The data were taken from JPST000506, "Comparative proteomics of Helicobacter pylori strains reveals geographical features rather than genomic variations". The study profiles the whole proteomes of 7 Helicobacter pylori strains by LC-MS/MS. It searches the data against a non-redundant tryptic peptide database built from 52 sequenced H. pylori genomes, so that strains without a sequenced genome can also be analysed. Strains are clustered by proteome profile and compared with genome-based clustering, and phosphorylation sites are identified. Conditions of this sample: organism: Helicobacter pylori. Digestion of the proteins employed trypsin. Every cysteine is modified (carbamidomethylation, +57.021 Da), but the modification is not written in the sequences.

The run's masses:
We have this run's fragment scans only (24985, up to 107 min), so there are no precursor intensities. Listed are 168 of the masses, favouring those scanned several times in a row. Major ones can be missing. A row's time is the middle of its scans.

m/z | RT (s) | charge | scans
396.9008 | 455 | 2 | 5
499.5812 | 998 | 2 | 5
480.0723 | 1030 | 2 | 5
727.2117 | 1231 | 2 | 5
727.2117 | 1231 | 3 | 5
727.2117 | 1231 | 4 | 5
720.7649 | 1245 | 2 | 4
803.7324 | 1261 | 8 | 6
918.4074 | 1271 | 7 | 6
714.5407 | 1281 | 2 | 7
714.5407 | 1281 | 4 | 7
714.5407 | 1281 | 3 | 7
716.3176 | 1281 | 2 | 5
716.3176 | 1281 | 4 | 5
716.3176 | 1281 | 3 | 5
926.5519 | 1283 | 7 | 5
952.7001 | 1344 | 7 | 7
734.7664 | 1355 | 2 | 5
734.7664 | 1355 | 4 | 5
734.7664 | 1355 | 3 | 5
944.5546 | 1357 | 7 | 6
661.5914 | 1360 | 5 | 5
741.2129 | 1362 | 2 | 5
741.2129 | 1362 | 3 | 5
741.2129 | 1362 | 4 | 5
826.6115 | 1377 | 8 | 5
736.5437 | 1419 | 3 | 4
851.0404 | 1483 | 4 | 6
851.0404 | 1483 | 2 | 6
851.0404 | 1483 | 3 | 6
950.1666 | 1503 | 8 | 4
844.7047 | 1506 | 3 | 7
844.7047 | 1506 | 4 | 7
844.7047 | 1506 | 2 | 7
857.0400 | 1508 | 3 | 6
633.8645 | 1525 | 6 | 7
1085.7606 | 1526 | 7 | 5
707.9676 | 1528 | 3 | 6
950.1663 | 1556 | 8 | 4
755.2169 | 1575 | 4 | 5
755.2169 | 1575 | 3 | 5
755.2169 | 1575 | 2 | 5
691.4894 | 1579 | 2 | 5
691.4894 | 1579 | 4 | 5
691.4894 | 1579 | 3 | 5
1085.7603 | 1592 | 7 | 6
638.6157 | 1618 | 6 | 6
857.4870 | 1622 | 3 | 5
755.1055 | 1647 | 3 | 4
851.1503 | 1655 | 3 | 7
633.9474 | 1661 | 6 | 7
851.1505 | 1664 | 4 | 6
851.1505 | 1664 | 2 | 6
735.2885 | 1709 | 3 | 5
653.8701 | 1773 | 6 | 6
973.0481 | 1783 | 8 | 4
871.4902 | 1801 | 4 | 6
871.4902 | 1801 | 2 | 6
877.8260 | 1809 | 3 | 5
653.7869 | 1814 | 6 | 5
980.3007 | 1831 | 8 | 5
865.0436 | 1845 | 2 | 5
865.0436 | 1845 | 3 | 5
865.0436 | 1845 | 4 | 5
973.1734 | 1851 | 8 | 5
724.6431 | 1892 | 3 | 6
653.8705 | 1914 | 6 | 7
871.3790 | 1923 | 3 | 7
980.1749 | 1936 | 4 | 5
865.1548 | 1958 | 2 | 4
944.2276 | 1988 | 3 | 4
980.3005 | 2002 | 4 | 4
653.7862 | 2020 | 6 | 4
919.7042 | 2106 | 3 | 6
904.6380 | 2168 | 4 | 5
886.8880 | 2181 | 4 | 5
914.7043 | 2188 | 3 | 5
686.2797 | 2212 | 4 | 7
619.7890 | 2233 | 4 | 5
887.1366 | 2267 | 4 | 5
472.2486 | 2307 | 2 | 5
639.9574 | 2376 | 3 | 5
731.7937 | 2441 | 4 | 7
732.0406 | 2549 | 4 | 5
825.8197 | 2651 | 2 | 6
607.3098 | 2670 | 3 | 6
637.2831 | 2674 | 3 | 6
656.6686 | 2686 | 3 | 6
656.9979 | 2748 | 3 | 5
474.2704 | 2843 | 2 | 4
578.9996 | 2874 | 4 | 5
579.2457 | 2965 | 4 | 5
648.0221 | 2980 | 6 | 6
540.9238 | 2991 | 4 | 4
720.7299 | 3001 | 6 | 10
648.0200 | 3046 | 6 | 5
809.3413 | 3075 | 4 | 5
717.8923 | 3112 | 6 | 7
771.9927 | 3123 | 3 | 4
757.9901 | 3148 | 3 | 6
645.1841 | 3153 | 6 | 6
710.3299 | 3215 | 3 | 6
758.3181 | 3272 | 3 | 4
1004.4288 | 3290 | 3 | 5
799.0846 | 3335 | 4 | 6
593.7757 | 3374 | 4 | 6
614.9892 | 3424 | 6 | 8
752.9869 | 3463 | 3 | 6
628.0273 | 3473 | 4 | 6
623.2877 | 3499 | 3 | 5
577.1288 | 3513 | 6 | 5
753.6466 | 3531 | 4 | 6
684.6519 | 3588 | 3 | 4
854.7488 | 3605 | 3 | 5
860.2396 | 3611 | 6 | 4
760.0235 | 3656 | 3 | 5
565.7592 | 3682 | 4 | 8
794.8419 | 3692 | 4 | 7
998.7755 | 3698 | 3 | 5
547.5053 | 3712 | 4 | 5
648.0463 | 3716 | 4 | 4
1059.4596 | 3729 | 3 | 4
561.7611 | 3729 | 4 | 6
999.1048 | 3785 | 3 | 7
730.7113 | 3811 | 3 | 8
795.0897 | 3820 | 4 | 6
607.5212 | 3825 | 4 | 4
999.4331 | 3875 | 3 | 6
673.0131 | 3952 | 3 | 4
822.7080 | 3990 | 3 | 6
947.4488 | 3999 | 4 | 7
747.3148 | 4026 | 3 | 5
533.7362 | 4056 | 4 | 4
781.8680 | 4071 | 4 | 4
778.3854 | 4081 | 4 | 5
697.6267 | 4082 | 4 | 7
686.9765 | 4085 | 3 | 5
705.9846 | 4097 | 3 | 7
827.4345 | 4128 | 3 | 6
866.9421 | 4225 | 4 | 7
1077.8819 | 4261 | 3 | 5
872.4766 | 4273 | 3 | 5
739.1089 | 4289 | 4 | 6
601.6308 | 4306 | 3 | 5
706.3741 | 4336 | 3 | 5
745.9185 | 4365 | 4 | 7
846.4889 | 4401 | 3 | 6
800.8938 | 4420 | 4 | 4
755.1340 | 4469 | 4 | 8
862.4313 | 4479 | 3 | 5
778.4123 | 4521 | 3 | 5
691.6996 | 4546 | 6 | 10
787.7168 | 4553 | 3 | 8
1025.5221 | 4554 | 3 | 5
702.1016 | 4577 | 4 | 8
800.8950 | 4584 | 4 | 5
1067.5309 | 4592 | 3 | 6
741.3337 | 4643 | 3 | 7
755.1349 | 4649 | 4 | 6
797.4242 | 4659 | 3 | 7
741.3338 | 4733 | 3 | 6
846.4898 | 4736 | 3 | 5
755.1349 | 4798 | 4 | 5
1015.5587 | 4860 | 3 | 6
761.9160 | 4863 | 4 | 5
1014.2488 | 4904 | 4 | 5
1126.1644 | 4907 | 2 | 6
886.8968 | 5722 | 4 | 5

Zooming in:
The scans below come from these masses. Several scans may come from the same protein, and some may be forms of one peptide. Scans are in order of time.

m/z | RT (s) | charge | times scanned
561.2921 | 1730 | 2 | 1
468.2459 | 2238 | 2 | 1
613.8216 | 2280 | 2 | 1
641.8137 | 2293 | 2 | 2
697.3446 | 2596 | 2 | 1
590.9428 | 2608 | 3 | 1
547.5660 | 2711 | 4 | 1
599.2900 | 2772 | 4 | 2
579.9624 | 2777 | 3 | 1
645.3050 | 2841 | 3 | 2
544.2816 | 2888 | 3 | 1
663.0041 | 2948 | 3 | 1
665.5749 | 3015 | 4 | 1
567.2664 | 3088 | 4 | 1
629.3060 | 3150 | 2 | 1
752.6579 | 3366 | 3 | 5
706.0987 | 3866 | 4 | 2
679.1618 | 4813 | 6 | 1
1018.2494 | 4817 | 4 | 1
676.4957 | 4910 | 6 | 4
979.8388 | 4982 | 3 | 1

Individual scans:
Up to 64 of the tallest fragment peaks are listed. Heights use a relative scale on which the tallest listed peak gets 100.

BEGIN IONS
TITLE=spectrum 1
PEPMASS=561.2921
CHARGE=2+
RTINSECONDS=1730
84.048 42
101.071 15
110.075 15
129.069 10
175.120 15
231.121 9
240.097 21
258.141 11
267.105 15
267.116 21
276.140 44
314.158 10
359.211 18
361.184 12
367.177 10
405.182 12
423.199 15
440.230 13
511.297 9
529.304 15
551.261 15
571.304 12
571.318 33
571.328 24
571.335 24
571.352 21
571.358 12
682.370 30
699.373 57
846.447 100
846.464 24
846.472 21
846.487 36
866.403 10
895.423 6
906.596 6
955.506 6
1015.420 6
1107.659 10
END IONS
Suggested sequence: M[Oxidation]KFQPLGER [99%]
Peak annotations: {"imm. Q": 101.071, "y1": 175.120, "b2": 276.140, "y3": 361.184, "b3": 423.199, "b4": 551.261, "y5": 571.318, "y6": 699.373, "y7": 846.447}

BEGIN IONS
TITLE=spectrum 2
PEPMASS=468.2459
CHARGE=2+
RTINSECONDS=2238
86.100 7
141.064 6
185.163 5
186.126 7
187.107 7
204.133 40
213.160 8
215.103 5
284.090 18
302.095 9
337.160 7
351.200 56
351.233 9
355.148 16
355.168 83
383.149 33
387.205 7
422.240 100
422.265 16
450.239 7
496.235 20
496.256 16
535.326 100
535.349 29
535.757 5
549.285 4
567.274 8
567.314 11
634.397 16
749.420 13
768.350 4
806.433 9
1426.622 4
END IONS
Suggested sequence: EGDVIAFGK [99%]
Peak annotations: {"internal VI-CO": 185.163, "y2-NH3": 187.107, "y2": 204.133, "internal VI": 213.160, "internal DV": 215.103, "b3-H2O": 284.090, "b3": 302.095, "y3": 351.200, "b4-H2O": 383.149, "y4": 422.240, "b5-H2O": 496.235, "y5": 535.326, "b6-H2O": 567.274, "y6": 634.397, "y7": 749.420, "y8": 806.433}

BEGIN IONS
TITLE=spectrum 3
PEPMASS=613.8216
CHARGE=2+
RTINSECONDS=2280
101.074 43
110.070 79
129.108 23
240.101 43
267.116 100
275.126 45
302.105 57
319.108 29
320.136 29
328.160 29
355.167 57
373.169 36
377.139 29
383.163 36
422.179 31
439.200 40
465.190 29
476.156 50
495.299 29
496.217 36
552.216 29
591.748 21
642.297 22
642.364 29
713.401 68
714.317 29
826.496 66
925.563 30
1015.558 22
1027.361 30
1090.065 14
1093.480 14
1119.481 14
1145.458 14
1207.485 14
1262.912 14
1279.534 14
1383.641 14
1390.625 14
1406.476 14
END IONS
Compared with scan 2, this peptide measures about 291.15 Da heavier. Shifted by that mass: that scan's y3 to 642.364 (y5 here), y4 to 713.401 (y6 here), y5 to 826.496 (y7 here), y6 to 925.563 (y8 here).
Suggested sequence: EGDVIAFGKYK [99%]
Peak annotations: {"b3": 302.105, "b4-H2O": 383.163, "y4": 495.299, "y5": 642.364, "y6": 713.401, "y7": 826.496, "y8": 925.563}

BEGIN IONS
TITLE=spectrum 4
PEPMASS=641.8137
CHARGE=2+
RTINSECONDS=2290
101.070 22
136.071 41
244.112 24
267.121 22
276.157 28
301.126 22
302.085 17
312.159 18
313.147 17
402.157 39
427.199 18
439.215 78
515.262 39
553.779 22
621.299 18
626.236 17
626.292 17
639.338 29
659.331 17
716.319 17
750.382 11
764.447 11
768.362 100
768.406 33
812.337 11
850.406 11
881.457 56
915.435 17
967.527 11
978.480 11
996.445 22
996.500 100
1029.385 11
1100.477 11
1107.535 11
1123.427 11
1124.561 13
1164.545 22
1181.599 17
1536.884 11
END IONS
Suggested sequence: TGQDIESLYEK [99%]
Peak annotations: {"imm. Q": 101.070, "y2": 276.157, "b4": 402.157, "y3": 439.215, "y9-H2O++": 553.779, "y5": 639.338, "y6": 768.362, "y7": 881.457, "y8-H2O": 978.480, "y8": 996.500, "y9-NH3": 1107.535, "y9": 1124.561, "y10-NH3": 1164.545}

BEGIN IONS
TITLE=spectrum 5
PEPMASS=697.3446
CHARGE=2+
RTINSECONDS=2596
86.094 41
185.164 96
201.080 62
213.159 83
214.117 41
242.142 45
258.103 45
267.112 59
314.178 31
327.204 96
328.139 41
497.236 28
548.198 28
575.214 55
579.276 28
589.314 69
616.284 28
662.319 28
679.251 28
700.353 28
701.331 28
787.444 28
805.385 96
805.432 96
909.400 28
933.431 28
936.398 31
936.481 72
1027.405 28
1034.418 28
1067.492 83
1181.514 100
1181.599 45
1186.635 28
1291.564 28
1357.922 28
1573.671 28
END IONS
Suggested sequence: IVNMMSEAEIEK [90%]
Peak annotations: {"imm. L/I": 86.094, "a2": 185.164, "b2": 213.159, "internal VN": 214.117, "b3": 327.204, "y5": 589.314, "y6-H2O": 700.353, "y6-NH3": 701.331, "y7": 805.385, "y9": 1067.492, "y10": 1181.514}

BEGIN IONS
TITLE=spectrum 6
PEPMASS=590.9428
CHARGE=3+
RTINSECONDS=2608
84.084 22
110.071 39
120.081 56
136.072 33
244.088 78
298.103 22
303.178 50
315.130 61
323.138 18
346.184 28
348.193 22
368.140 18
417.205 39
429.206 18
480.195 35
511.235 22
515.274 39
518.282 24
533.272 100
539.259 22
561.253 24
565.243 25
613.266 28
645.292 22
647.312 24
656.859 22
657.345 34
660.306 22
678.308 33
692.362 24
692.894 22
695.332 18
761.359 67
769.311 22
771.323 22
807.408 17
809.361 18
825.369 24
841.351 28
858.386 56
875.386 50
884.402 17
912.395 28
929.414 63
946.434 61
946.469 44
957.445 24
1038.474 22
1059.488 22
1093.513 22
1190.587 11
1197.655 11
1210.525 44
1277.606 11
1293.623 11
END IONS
Suggested sequence: DQAYSLFANNNTEQR [99%]
Peak annotations: {"imm. F": 120.081, "b2": 244.088, "b3-NH3": 298.103, "y2": 303.178, "b3": 315.130, "internal SLF": 348.193, "y4": 533.272, "y5": 647.312, "b6-H2O": 660.306, "b6": 678.308, "y6": 761.359, "b7": 825.369, "y7-NH3": 858.386, "y7": 875.386, "y8-NH3": 929.414, "y8": 946.434, "y9": 1093.513, "y11": 1293.623}

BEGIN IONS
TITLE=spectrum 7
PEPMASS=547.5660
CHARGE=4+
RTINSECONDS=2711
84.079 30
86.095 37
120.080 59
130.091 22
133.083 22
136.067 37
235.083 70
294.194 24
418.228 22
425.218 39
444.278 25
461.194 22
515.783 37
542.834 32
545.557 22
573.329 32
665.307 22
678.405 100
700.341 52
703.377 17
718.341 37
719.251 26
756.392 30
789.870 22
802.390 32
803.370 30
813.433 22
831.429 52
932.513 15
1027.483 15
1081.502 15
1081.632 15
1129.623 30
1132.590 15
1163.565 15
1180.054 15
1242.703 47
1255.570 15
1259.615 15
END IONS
Suggested sequence: KNPYNTLILVNDKGEIVQK via the M+1 peak [90%]
Peak annotations: {"imm. L/I": 86.095, "y9++": 515.783, "y12++": 678.405, "b6-H2O": 700.341, "b6": 718.341, "b7-H2O": 813.433, "b7": 831.429, "y10": 1129.623, "y11": 1242.703}

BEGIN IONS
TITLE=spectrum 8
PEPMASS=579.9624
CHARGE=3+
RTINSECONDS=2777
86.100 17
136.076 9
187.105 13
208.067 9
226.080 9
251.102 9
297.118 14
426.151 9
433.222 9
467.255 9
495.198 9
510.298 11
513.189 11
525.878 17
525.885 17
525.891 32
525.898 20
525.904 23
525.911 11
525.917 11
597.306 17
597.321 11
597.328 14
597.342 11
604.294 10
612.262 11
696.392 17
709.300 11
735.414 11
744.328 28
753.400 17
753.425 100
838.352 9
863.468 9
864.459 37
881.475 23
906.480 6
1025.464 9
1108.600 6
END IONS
Suggested sequence: ENAESVNLQGVSYSLK [90%]
Peak annotations: {"imm. Y": 136.076, "b2-H2O": 226.080, "internal SY": 251.102, "b3-H2O": 297.118, "y4": 510.298, "b5-H2O": 513.189, "y5": 597.321, "b6-H2O": 612.262, "y6": 696.392, "y7-H2O": 735.414, "b7": 744.328, "y7": 753.425, "y8-H2O": 863.468, "y8-NH3": 864.459, "y8": 881.475, "b10-NH3": 1025.464, "y10": 1108.600}

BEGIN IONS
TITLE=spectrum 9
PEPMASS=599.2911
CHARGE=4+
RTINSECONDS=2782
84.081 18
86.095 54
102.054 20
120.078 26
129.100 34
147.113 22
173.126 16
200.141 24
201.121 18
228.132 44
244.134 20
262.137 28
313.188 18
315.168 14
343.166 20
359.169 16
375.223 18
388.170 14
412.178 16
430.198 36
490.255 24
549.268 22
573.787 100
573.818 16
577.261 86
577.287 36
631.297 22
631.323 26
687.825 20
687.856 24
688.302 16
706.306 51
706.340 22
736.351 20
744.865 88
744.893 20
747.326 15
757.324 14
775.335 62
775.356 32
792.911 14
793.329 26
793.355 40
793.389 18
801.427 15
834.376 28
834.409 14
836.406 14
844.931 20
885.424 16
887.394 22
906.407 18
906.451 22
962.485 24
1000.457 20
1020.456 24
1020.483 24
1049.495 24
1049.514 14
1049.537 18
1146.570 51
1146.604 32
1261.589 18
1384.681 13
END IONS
Suggested sequence: KDDAFESLNLDPSKQESDLDK [99%]
Peak annotations: {"imm. K-NH3": 84.081, "imm. L/I": 86.095, "imm. E": 102.054, "imm. F": 120.078, "y1": 147.113, "b2": 244.134, "y2": 262.137, "internal PSK": 313.188, "internal SLN": 315.168, "y3": 375.223, "b7-H2O++": 388.170, "b4-H2O": 412.178, "b4": 430.198, "y4": 490.255, "a5": 549.268, "y10++": 573.787, "b5": 577.261, "y5": 577.287, "y11++": 631.297, "b6-H2O": 688.302, "b6": 706.306, "y13-NH3++": 736.351, "y13++": 744.865, "b7-H2O": 775.335, "b7": 793.329, "y7": 834.376, "b15-NH3++": 836.406, "y15++": 844.931, "b8": 906.407, "y8": 962.485, "b9": 1020.456, "y9": 1049.514, "y10": 1146.570, "y11": 1261.589}

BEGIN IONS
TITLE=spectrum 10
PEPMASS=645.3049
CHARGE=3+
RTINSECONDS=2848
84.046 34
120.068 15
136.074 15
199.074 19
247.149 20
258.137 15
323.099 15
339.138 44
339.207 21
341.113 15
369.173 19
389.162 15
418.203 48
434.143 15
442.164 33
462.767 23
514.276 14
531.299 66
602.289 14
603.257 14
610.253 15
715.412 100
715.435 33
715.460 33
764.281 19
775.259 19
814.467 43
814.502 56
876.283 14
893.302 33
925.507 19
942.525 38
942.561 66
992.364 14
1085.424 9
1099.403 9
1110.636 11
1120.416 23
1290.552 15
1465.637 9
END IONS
Suggested sequence: ENDTGSCEVQVALLNER [90%]
Peak annotations: {"b3-H2O": 341.113, "y3": 418.203, "b4-H2O": 442.164, "y8-H2O++": 462.767, "y4": 531.299, "y16+++": 602.289, "y6": 715.412, "y7": 814.467, "b8-NH3": 876.283, "b8": 893.302, "y8-NH3": 925.507, "y8": 942.525, "b9": 992.364, "b10": 1120.416, "b12": 1290.552}

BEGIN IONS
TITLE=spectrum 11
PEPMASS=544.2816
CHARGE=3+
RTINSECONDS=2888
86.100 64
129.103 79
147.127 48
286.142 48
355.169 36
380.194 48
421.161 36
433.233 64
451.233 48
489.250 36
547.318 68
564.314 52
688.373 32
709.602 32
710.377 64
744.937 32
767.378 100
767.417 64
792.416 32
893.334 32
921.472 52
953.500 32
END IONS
Suggested sequence: EHIAINWGYAEVTK [90%]
Peak annotations: {"imm. L/I": 86.100, "y1-H2O": 129.103, "b3": 380.194, "b4": 451.233, "y5": 547.318, "b5": 564.314, "y6": 710.377, "b8": 921.472}

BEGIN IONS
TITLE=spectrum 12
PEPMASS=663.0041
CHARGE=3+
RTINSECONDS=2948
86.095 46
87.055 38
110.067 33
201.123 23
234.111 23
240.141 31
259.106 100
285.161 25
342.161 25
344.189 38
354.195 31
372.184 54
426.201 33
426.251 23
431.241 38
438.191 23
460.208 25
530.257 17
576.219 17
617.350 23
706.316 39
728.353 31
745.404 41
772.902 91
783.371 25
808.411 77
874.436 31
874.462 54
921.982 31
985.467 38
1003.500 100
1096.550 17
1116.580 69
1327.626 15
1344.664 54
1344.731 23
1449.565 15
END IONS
Suggested sequence: SGNLASLNNLEEQSVHFK [99%]
Peak annotations: {"imm. L/I": 86.095, "imm. N": 87.055, "internal SL": 201.123, "b3": 259.106, "b4": 372.184, "b5-NH3": 426.201, "y3": 431.241, "b6": 530.257, "y5": 617.350, "y6": 745.404, "y13++": 772.902, "y14++": 808.411, "y7": 874.436, "y16++": 921.982, "y8-H2O": 985.467, "y8": 1003.500, "b11-NH3": 1096.550, "y9": 1116.580, "y11-NH3": 1327.626, "y11": 1344.664}

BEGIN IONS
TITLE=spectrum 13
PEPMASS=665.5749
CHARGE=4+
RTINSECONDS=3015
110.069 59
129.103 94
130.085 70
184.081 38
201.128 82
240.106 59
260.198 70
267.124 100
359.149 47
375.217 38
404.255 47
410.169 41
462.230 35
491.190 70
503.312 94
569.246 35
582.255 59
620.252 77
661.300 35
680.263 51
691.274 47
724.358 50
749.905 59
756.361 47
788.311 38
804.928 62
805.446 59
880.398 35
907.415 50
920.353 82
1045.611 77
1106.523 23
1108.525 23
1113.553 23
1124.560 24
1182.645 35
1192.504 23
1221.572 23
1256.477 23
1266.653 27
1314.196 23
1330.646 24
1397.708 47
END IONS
Suggested sequence: SM[Oxidation]QQEANDIQTNTHDINSIVGSIK [90%]
Peak annotations: {"imm. H": 110.069, "y1-H2O": 129.103, "y1-NH3": 130.085, "y2": 260.198, "y4": 404.255, "b4": 491.190, "y5": 503.312, "b6": 691.274, "y14++": 749.905, "y15-H2O++": 804.928, "b8": 920.353, "y11": 1182.645, "y12-NH3": 1266.653}

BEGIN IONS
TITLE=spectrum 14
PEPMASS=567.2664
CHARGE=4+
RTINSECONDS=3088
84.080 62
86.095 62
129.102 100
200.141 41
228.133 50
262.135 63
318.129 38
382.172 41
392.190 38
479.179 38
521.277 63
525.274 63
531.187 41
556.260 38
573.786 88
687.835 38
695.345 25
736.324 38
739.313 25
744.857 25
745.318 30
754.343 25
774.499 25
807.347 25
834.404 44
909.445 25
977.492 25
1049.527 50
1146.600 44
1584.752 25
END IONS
Relative to scan 9, the neutral mass is about 128.10 Da lighter. Recurring here: scan 9's y2, y9, y10++ and y13++.
Suggested sequence: DDAFESLNLDPSKQESDLDK [90%]
Peak annotations: {"imm. K-NH3": 84.080, "imm. L/I": 86.095, "y1-H2O": 129.102, "y2": 262.135, "y10++": 573.786, "y12++": 687.835, "y13++": 744.857, "y16++": 909.445, "y9": 1049.527, "y14-NH3": 1584.752}

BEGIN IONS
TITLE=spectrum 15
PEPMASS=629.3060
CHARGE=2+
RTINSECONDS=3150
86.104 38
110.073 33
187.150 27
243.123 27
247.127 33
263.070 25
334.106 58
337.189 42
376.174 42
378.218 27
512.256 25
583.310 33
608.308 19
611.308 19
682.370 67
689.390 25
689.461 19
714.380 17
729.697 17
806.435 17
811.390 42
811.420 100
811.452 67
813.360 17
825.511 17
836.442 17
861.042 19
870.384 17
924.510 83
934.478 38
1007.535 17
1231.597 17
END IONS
Suggested sequence: ADM[Oxidation]IEVFNFR [90%]
Peak annotations: {"b3": 334.106, "y4": 583.310, "b6-CH4SO": 611.308, "y5": 682.370, "y6": 811.420, "y7": 924.510}

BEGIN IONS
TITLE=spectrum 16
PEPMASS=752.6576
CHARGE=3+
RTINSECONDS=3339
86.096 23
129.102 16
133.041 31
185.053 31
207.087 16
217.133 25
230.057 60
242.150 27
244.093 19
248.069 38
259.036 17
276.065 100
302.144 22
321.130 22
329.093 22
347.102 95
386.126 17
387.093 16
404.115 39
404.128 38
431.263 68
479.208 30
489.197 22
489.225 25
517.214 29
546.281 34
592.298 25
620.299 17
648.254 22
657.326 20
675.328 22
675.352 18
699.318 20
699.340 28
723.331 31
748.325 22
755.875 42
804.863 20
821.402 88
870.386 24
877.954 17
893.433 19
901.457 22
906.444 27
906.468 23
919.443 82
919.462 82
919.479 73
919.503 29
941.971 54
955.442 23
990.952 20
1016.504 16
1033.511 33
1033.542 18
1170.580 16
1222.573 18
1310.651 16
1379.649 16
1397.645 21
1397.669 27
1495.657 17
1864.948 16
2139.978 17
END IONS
Suggested sequence: CDAGIMISAS[Phospho]HNPFEDNGIK [80%]; else CDAGIMIS[Phospho]ASHNPFEDNGIK [15%]
Peak annotations, assuming the first: {"imm. L/I": 86.096, "y1-H2O": 129.102, "a1": 133.041, "internal AGI": 242.150, "internal DAG": 244.093, "a2": 248.069, "b2": 276.065, "b3-H2O": 329.093, "b3": 347.102, "b4": 404.128, "y4": 431.263, "b5": 517.214, "y5": 546.281, "y11-H3PO4++": 620.299, "b6": 648.254, "y6-H2O": 657.326, "y6": 675.328, "y13-H3PO4++": 699.318, "y13++": 748.325, "y14-H3PO4++": 755.875, "y14++": 804.863, "y15-H3PO4++": 821.402, "y15++": 870.386, "y16-H3PO4++": 877.954, "y8-H2O": 901.457, "y17-H3PO4++": 906.444, "y8": 919.443, "y18-H3PO4++": 941.971, "y17++": 955.442, "y18++": 990.952, "y9": 1033.511, "y10": 1170.580, "y13-H3PO4": 1397.645, "y13": 1495.657}

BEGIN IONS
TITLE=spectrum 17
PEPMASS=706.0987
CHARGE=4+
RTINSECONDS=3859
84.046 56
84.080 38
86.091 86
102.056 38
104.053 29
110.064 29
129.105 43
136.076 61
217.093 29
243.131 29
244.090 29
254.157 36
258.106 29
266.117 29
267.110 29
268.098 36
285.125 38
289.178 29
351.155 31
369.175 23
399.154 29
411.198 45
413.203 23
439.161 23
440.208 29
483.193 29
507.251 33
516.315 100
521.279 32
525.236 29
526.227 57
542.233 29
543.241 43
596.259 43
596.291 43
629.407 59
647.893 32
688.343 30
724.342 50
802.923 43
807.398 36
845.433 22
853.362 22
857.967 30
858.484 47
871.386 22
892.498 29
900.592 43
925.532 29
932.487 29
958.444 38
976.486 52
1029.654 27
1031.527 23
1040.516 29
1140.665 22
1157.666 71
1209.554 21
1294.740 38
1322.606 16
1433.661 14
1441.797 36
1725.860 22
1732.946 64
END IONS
Suggested sequence: EGLENAQESMQYFHQETGLLLNAAK [90%]
Peak annotations: {"imm. E-H2O": 84.046, "imm. K-NH3": 84.080, "a1": 102.056, "imm. M": 104.053, "y1-H2O": 129.105, "imm. Y": 136.076, "b4-H2O": 411.198, "y5": 516.315, "b5-H2O": 525.236, "b5-NH3": 526.227, "b5": 543.241, "b6-H2O": 596.259, "y6": 629.407, "b7-H2O": 724.342, "y14++": 802.923, "b8-H2O": 853.362, "y15-H2O++": 857.967, "b8": 871.386, "y16++": 932.487, "y18-H2O++": 1031.527, "y18++": 1040.516, "y11": 1157.666, "y12": 1294.740, "y13": 1441.797, "y15": 1732.946}

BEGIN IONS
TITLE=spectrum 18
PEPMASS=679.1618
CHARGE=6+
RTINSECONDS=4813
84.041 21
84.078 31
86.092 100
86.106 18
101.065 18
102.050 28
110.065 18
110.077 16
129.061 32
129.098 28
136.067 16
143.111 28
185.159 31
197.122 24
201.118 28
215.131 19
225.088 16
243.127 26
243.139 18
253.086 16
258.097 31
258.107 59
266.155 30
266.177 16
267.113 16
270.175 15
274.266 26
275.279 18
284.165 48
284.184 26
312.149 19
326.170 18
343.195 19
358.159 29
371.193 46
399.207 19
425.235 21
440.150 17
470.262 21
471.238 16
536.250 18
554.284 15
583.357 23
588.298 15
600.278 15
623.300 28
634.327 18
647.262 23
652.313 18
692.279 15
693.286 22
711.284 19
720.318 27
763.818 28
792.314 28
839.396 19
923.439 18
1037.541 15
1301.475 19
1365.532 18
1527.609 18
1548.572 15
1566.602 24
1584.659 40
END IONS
Suggested sequence: GAEIVLDGVEYM[Oxidation]VLELEDILGIVGSGSCCHTNSHDHK [60%]
Peak annotations: {"b3": 258.107, "y5++": 312.149, "a4": 343.195, "internal LED": 358.159, "b4": 371.193, "y3": 399.207, "internal EYM[Oxidation]": 440.150, "b5": 470.262, "y4": 536.250, "y5": 623.300, "y12-H2O++": 711.284, "y6-NH3": 720.318, "y14++": 792.314, "y11-NH3": 1365.532, "y14-NH3": 1566.602}

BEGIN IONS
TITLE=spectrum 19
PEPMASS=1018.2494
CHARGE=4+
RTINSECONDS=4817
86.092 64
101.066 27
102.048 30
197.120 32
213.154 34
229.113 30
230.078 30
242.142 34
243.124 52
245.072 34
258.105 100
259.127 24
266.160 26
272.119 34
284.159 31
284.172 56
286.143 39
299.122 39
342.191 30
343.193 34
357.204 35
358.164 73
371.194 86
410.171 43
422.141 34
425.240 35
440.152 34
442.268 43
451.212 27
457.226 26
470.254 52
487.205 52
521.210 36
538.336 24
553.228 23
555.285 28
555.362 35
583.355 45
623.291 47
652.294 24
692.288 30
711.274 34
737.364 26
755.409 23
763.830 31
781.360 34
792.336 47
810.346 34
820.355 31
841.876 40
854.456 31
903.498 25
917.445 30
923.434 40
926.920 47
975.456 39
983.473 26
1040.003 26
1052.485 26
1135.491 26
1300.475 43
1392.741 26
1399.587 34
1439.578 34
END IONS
Suggested sequence: GAEIVLDGVEYM[Oxidation]VLELEDILGIVGSGSCCHTNSHDHK [90%]
Peak annotations: {"b3": 258.105, "y2-H2O": 266.160, "y2": 284.172, "internal LDG": 286.143, "internal LED": 358.164, "b4": 371.194, "internal EYM[Oxidation]-H2O": 422.141, "internal EYM[Oxidation]": 440.152, "a5": 442.268, "b5": 470.254, "internal ELED": 487.205, "b6": 583.355, "y5": 623.291, "y12-H2O++": 711.274, "y7-H2O": 820.355, "b9": 854.456, "y8": 975.456, "y9": 1135.491, "y12": 1439.578}

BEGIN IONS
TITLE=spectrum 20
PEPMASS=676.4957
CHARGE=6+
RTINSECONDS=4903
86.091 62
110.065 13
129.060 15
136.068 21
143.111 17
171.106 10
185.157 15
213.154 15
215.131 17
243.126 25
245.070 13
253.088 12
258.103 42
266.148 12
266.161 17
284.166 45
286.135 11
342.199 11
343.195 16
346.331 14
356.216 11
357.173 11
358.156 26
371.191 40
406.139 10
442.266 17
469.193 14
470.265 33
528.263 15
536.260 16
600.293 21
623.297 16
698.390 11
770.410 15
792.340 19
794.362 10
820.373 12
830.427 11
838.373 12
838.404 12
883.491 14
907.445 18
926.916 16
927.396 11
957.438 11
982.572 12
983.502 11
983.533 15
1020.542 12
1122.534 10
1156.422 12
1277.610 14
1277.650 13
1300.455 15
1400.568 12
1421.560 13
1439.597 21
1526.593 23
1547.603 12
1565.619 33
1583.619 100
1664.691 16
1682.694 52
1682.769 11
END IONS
Relative to scan 19, this peptide measures about 16.04 Da lighter. The peaks in common include scan 19's b4, b5 and y5.
Suggested sequence: GAEIVLDGVEYMVLELEDILGIVGSGSCCHTNSHDHK [90%]
Peak annotations: {"y2-H2O": 266.161, "b4": 371.191, "a5": 442.266, "b5": 470.265, "y4": 536.260, "y5": 623.297, "y7-H2O": 820.373, "y7": 838.373, "y8-H2O": 957.438, "b10": 983.502, "b12": 1277.610, "y12-H2O": 1421.560, "y13": 1526.593, "y14-H2O": 1565.619, "y14": 1583.619, "y15-H2O": 1664.691, "y15": 1682.694}

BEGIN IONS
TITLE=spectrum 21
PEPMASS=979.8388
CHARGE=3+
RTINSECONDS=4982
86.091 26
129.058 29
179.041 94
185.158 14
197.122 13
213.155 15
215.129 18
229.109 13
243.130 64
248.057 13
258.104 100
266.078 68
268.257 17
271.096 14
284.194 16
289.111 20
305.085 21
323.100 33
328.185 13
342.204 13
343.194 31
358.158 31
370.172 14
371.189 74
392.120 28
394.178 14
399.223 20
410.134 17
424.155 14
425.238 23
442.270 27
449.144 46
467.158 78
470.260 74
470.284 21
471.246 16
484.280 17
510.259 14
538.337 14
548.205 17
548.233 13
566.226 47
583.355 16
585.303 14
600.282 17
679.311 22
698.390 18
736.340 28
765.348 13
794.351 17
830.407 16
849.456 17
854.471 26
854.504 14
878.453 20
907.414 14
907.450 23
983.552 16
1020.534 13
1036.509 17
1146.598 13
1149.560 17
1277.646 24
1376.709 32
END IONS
Compared with scan 19, this peptide measures about 1132.47 Da lighter. Shared peaks include scan 19's b3, b4, b5, b6 and b9.
Suggested sequence: GAEIVLDGVEYMVLELEDILGIVGSGSC [90%]
Peak annotations: {"b3": 258.104, "y2": 266.078, "y3-H2O": 305.085, "y3": 323.100, "internal VLD": 328.185, "internal EIV": 342.204, "b4": 371.189, "y4-H2O": 392.120, "internal YMV": 394.178, "internal DILG": 399.223, "y4": 410.134, "internal EYM": 424.155, "a5": 442.270, "y5-H2O": 449.144, "y5": 467.158, "b5": 470.260, "internal LEDI": 471.246, "y6-H2O": 548.205, "y6": 566.226, "b6": 583.355, "y7": 679.311, "y8": 736.340, "b9": 854.471}

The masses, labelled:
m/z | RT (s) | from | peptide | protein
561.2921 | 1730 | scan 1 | M[Oxidation]KFQPLGER | groES
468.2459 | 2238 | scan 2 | EGDVIAFGK | groES
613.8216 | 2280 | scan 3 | EGDVIAFGKYK | groES
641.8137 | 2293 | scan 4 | TGQDIESLYEK | Hemolysin (A0A1Q2RUL0)
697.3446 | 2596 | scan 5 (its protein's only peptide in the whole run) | IVNMMSEAEIEK | Cytochrome c (A0AAW9KTH0) (rests on one peptide)
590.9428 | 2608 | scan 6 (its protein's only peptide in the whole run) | DQAYSLFANNNTEQR | lon (rests on one peptide)
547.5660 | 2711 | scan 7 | KNPYNTLILVNDKGEIVQK via the M+1 peak | amiE
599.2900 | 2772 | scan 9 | KDDAFESLNLDPSKQESDLDK | SPOR domain-containing protein (A0A7K1NY59)
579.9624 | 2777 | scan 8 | ENAESVNLQGVSYSLK | Hemolysin (A0A1Q2RUL0)
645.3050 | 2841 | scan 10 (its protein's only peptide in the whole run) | ENDTGSCEVQVALLNER | rpsO (rests on one peptide)
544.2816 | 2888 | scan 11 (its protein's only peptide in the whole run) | EHIAINWGYAEVTK | a variant or close relative of atpC (rests on one peptide)
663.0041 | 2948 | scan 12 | SGNLASLNNLEEQSVHFK | Hemolysin (A0A1Q2RUL0)
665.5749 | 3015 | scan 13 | SM[Oxidation]QQEANDIQTNTHDINSIVGSIK | Hemolysin (A0A1Q2RUL0)
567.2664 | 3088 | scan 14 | DDAFESLNLDPSKQESDLDK | SPOR domain-containing protein (A0A7K1NY59)
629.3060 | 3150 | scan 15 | ADM[Oxidation]IEVFNFR | hypB
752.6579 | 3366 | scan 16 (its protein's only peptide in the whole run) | CDAGIMISAS[Phospho]HNPFEDNGIK (site uncertain) | glmM (rests on one peptide)
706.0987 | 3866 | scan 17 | EGLENAQESMQYFHQETGLLLNAAK | Hemolysin (A0A1Q2RUL0)
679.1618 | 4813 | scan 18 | GAEIVLDGVEYM[Oxidation]VLELEDILGIVGSGSCCHTNSHDHK (uncertain) | a variant or close relative of groES, if the peptide is right
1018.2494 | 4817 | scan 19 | GAEIVLDGVEYM[Oxidation]VLELEDILGIVGSGSCCHTNSHDHK | a variant or close relative of groES
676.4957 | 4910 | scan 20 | GAEIVLDGVEYMVLELEDILGIVGSGSCCHTNSHDHK | a variant or close relative of groES
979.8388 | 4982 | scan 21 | GAEIVLDGVEYMVLELEDILGIVGSGSC | a variant or close relative of groES

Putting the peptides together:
- Scans 1, 2, 3, 19, 20 and 21: 5 peptides of Co-chaperonin GroES (groES, P0A0R3) or of its close relatives. Scan 18 may belong here too.
- Scans 4, 8, 12, 13 and 17: 5 peptides of Hemolysin (F7218_05725, A0A1Q2RUL0). These scans cover residues 52-85, 122-146, 162-172 and 252-275 of its 433 residues.
- Scans 9 and 14: 2 peptides of SPOR domain-containing protein (F7218_00255, A0A7K1NY59). These scans cover residues 72-92 of its 269 residues.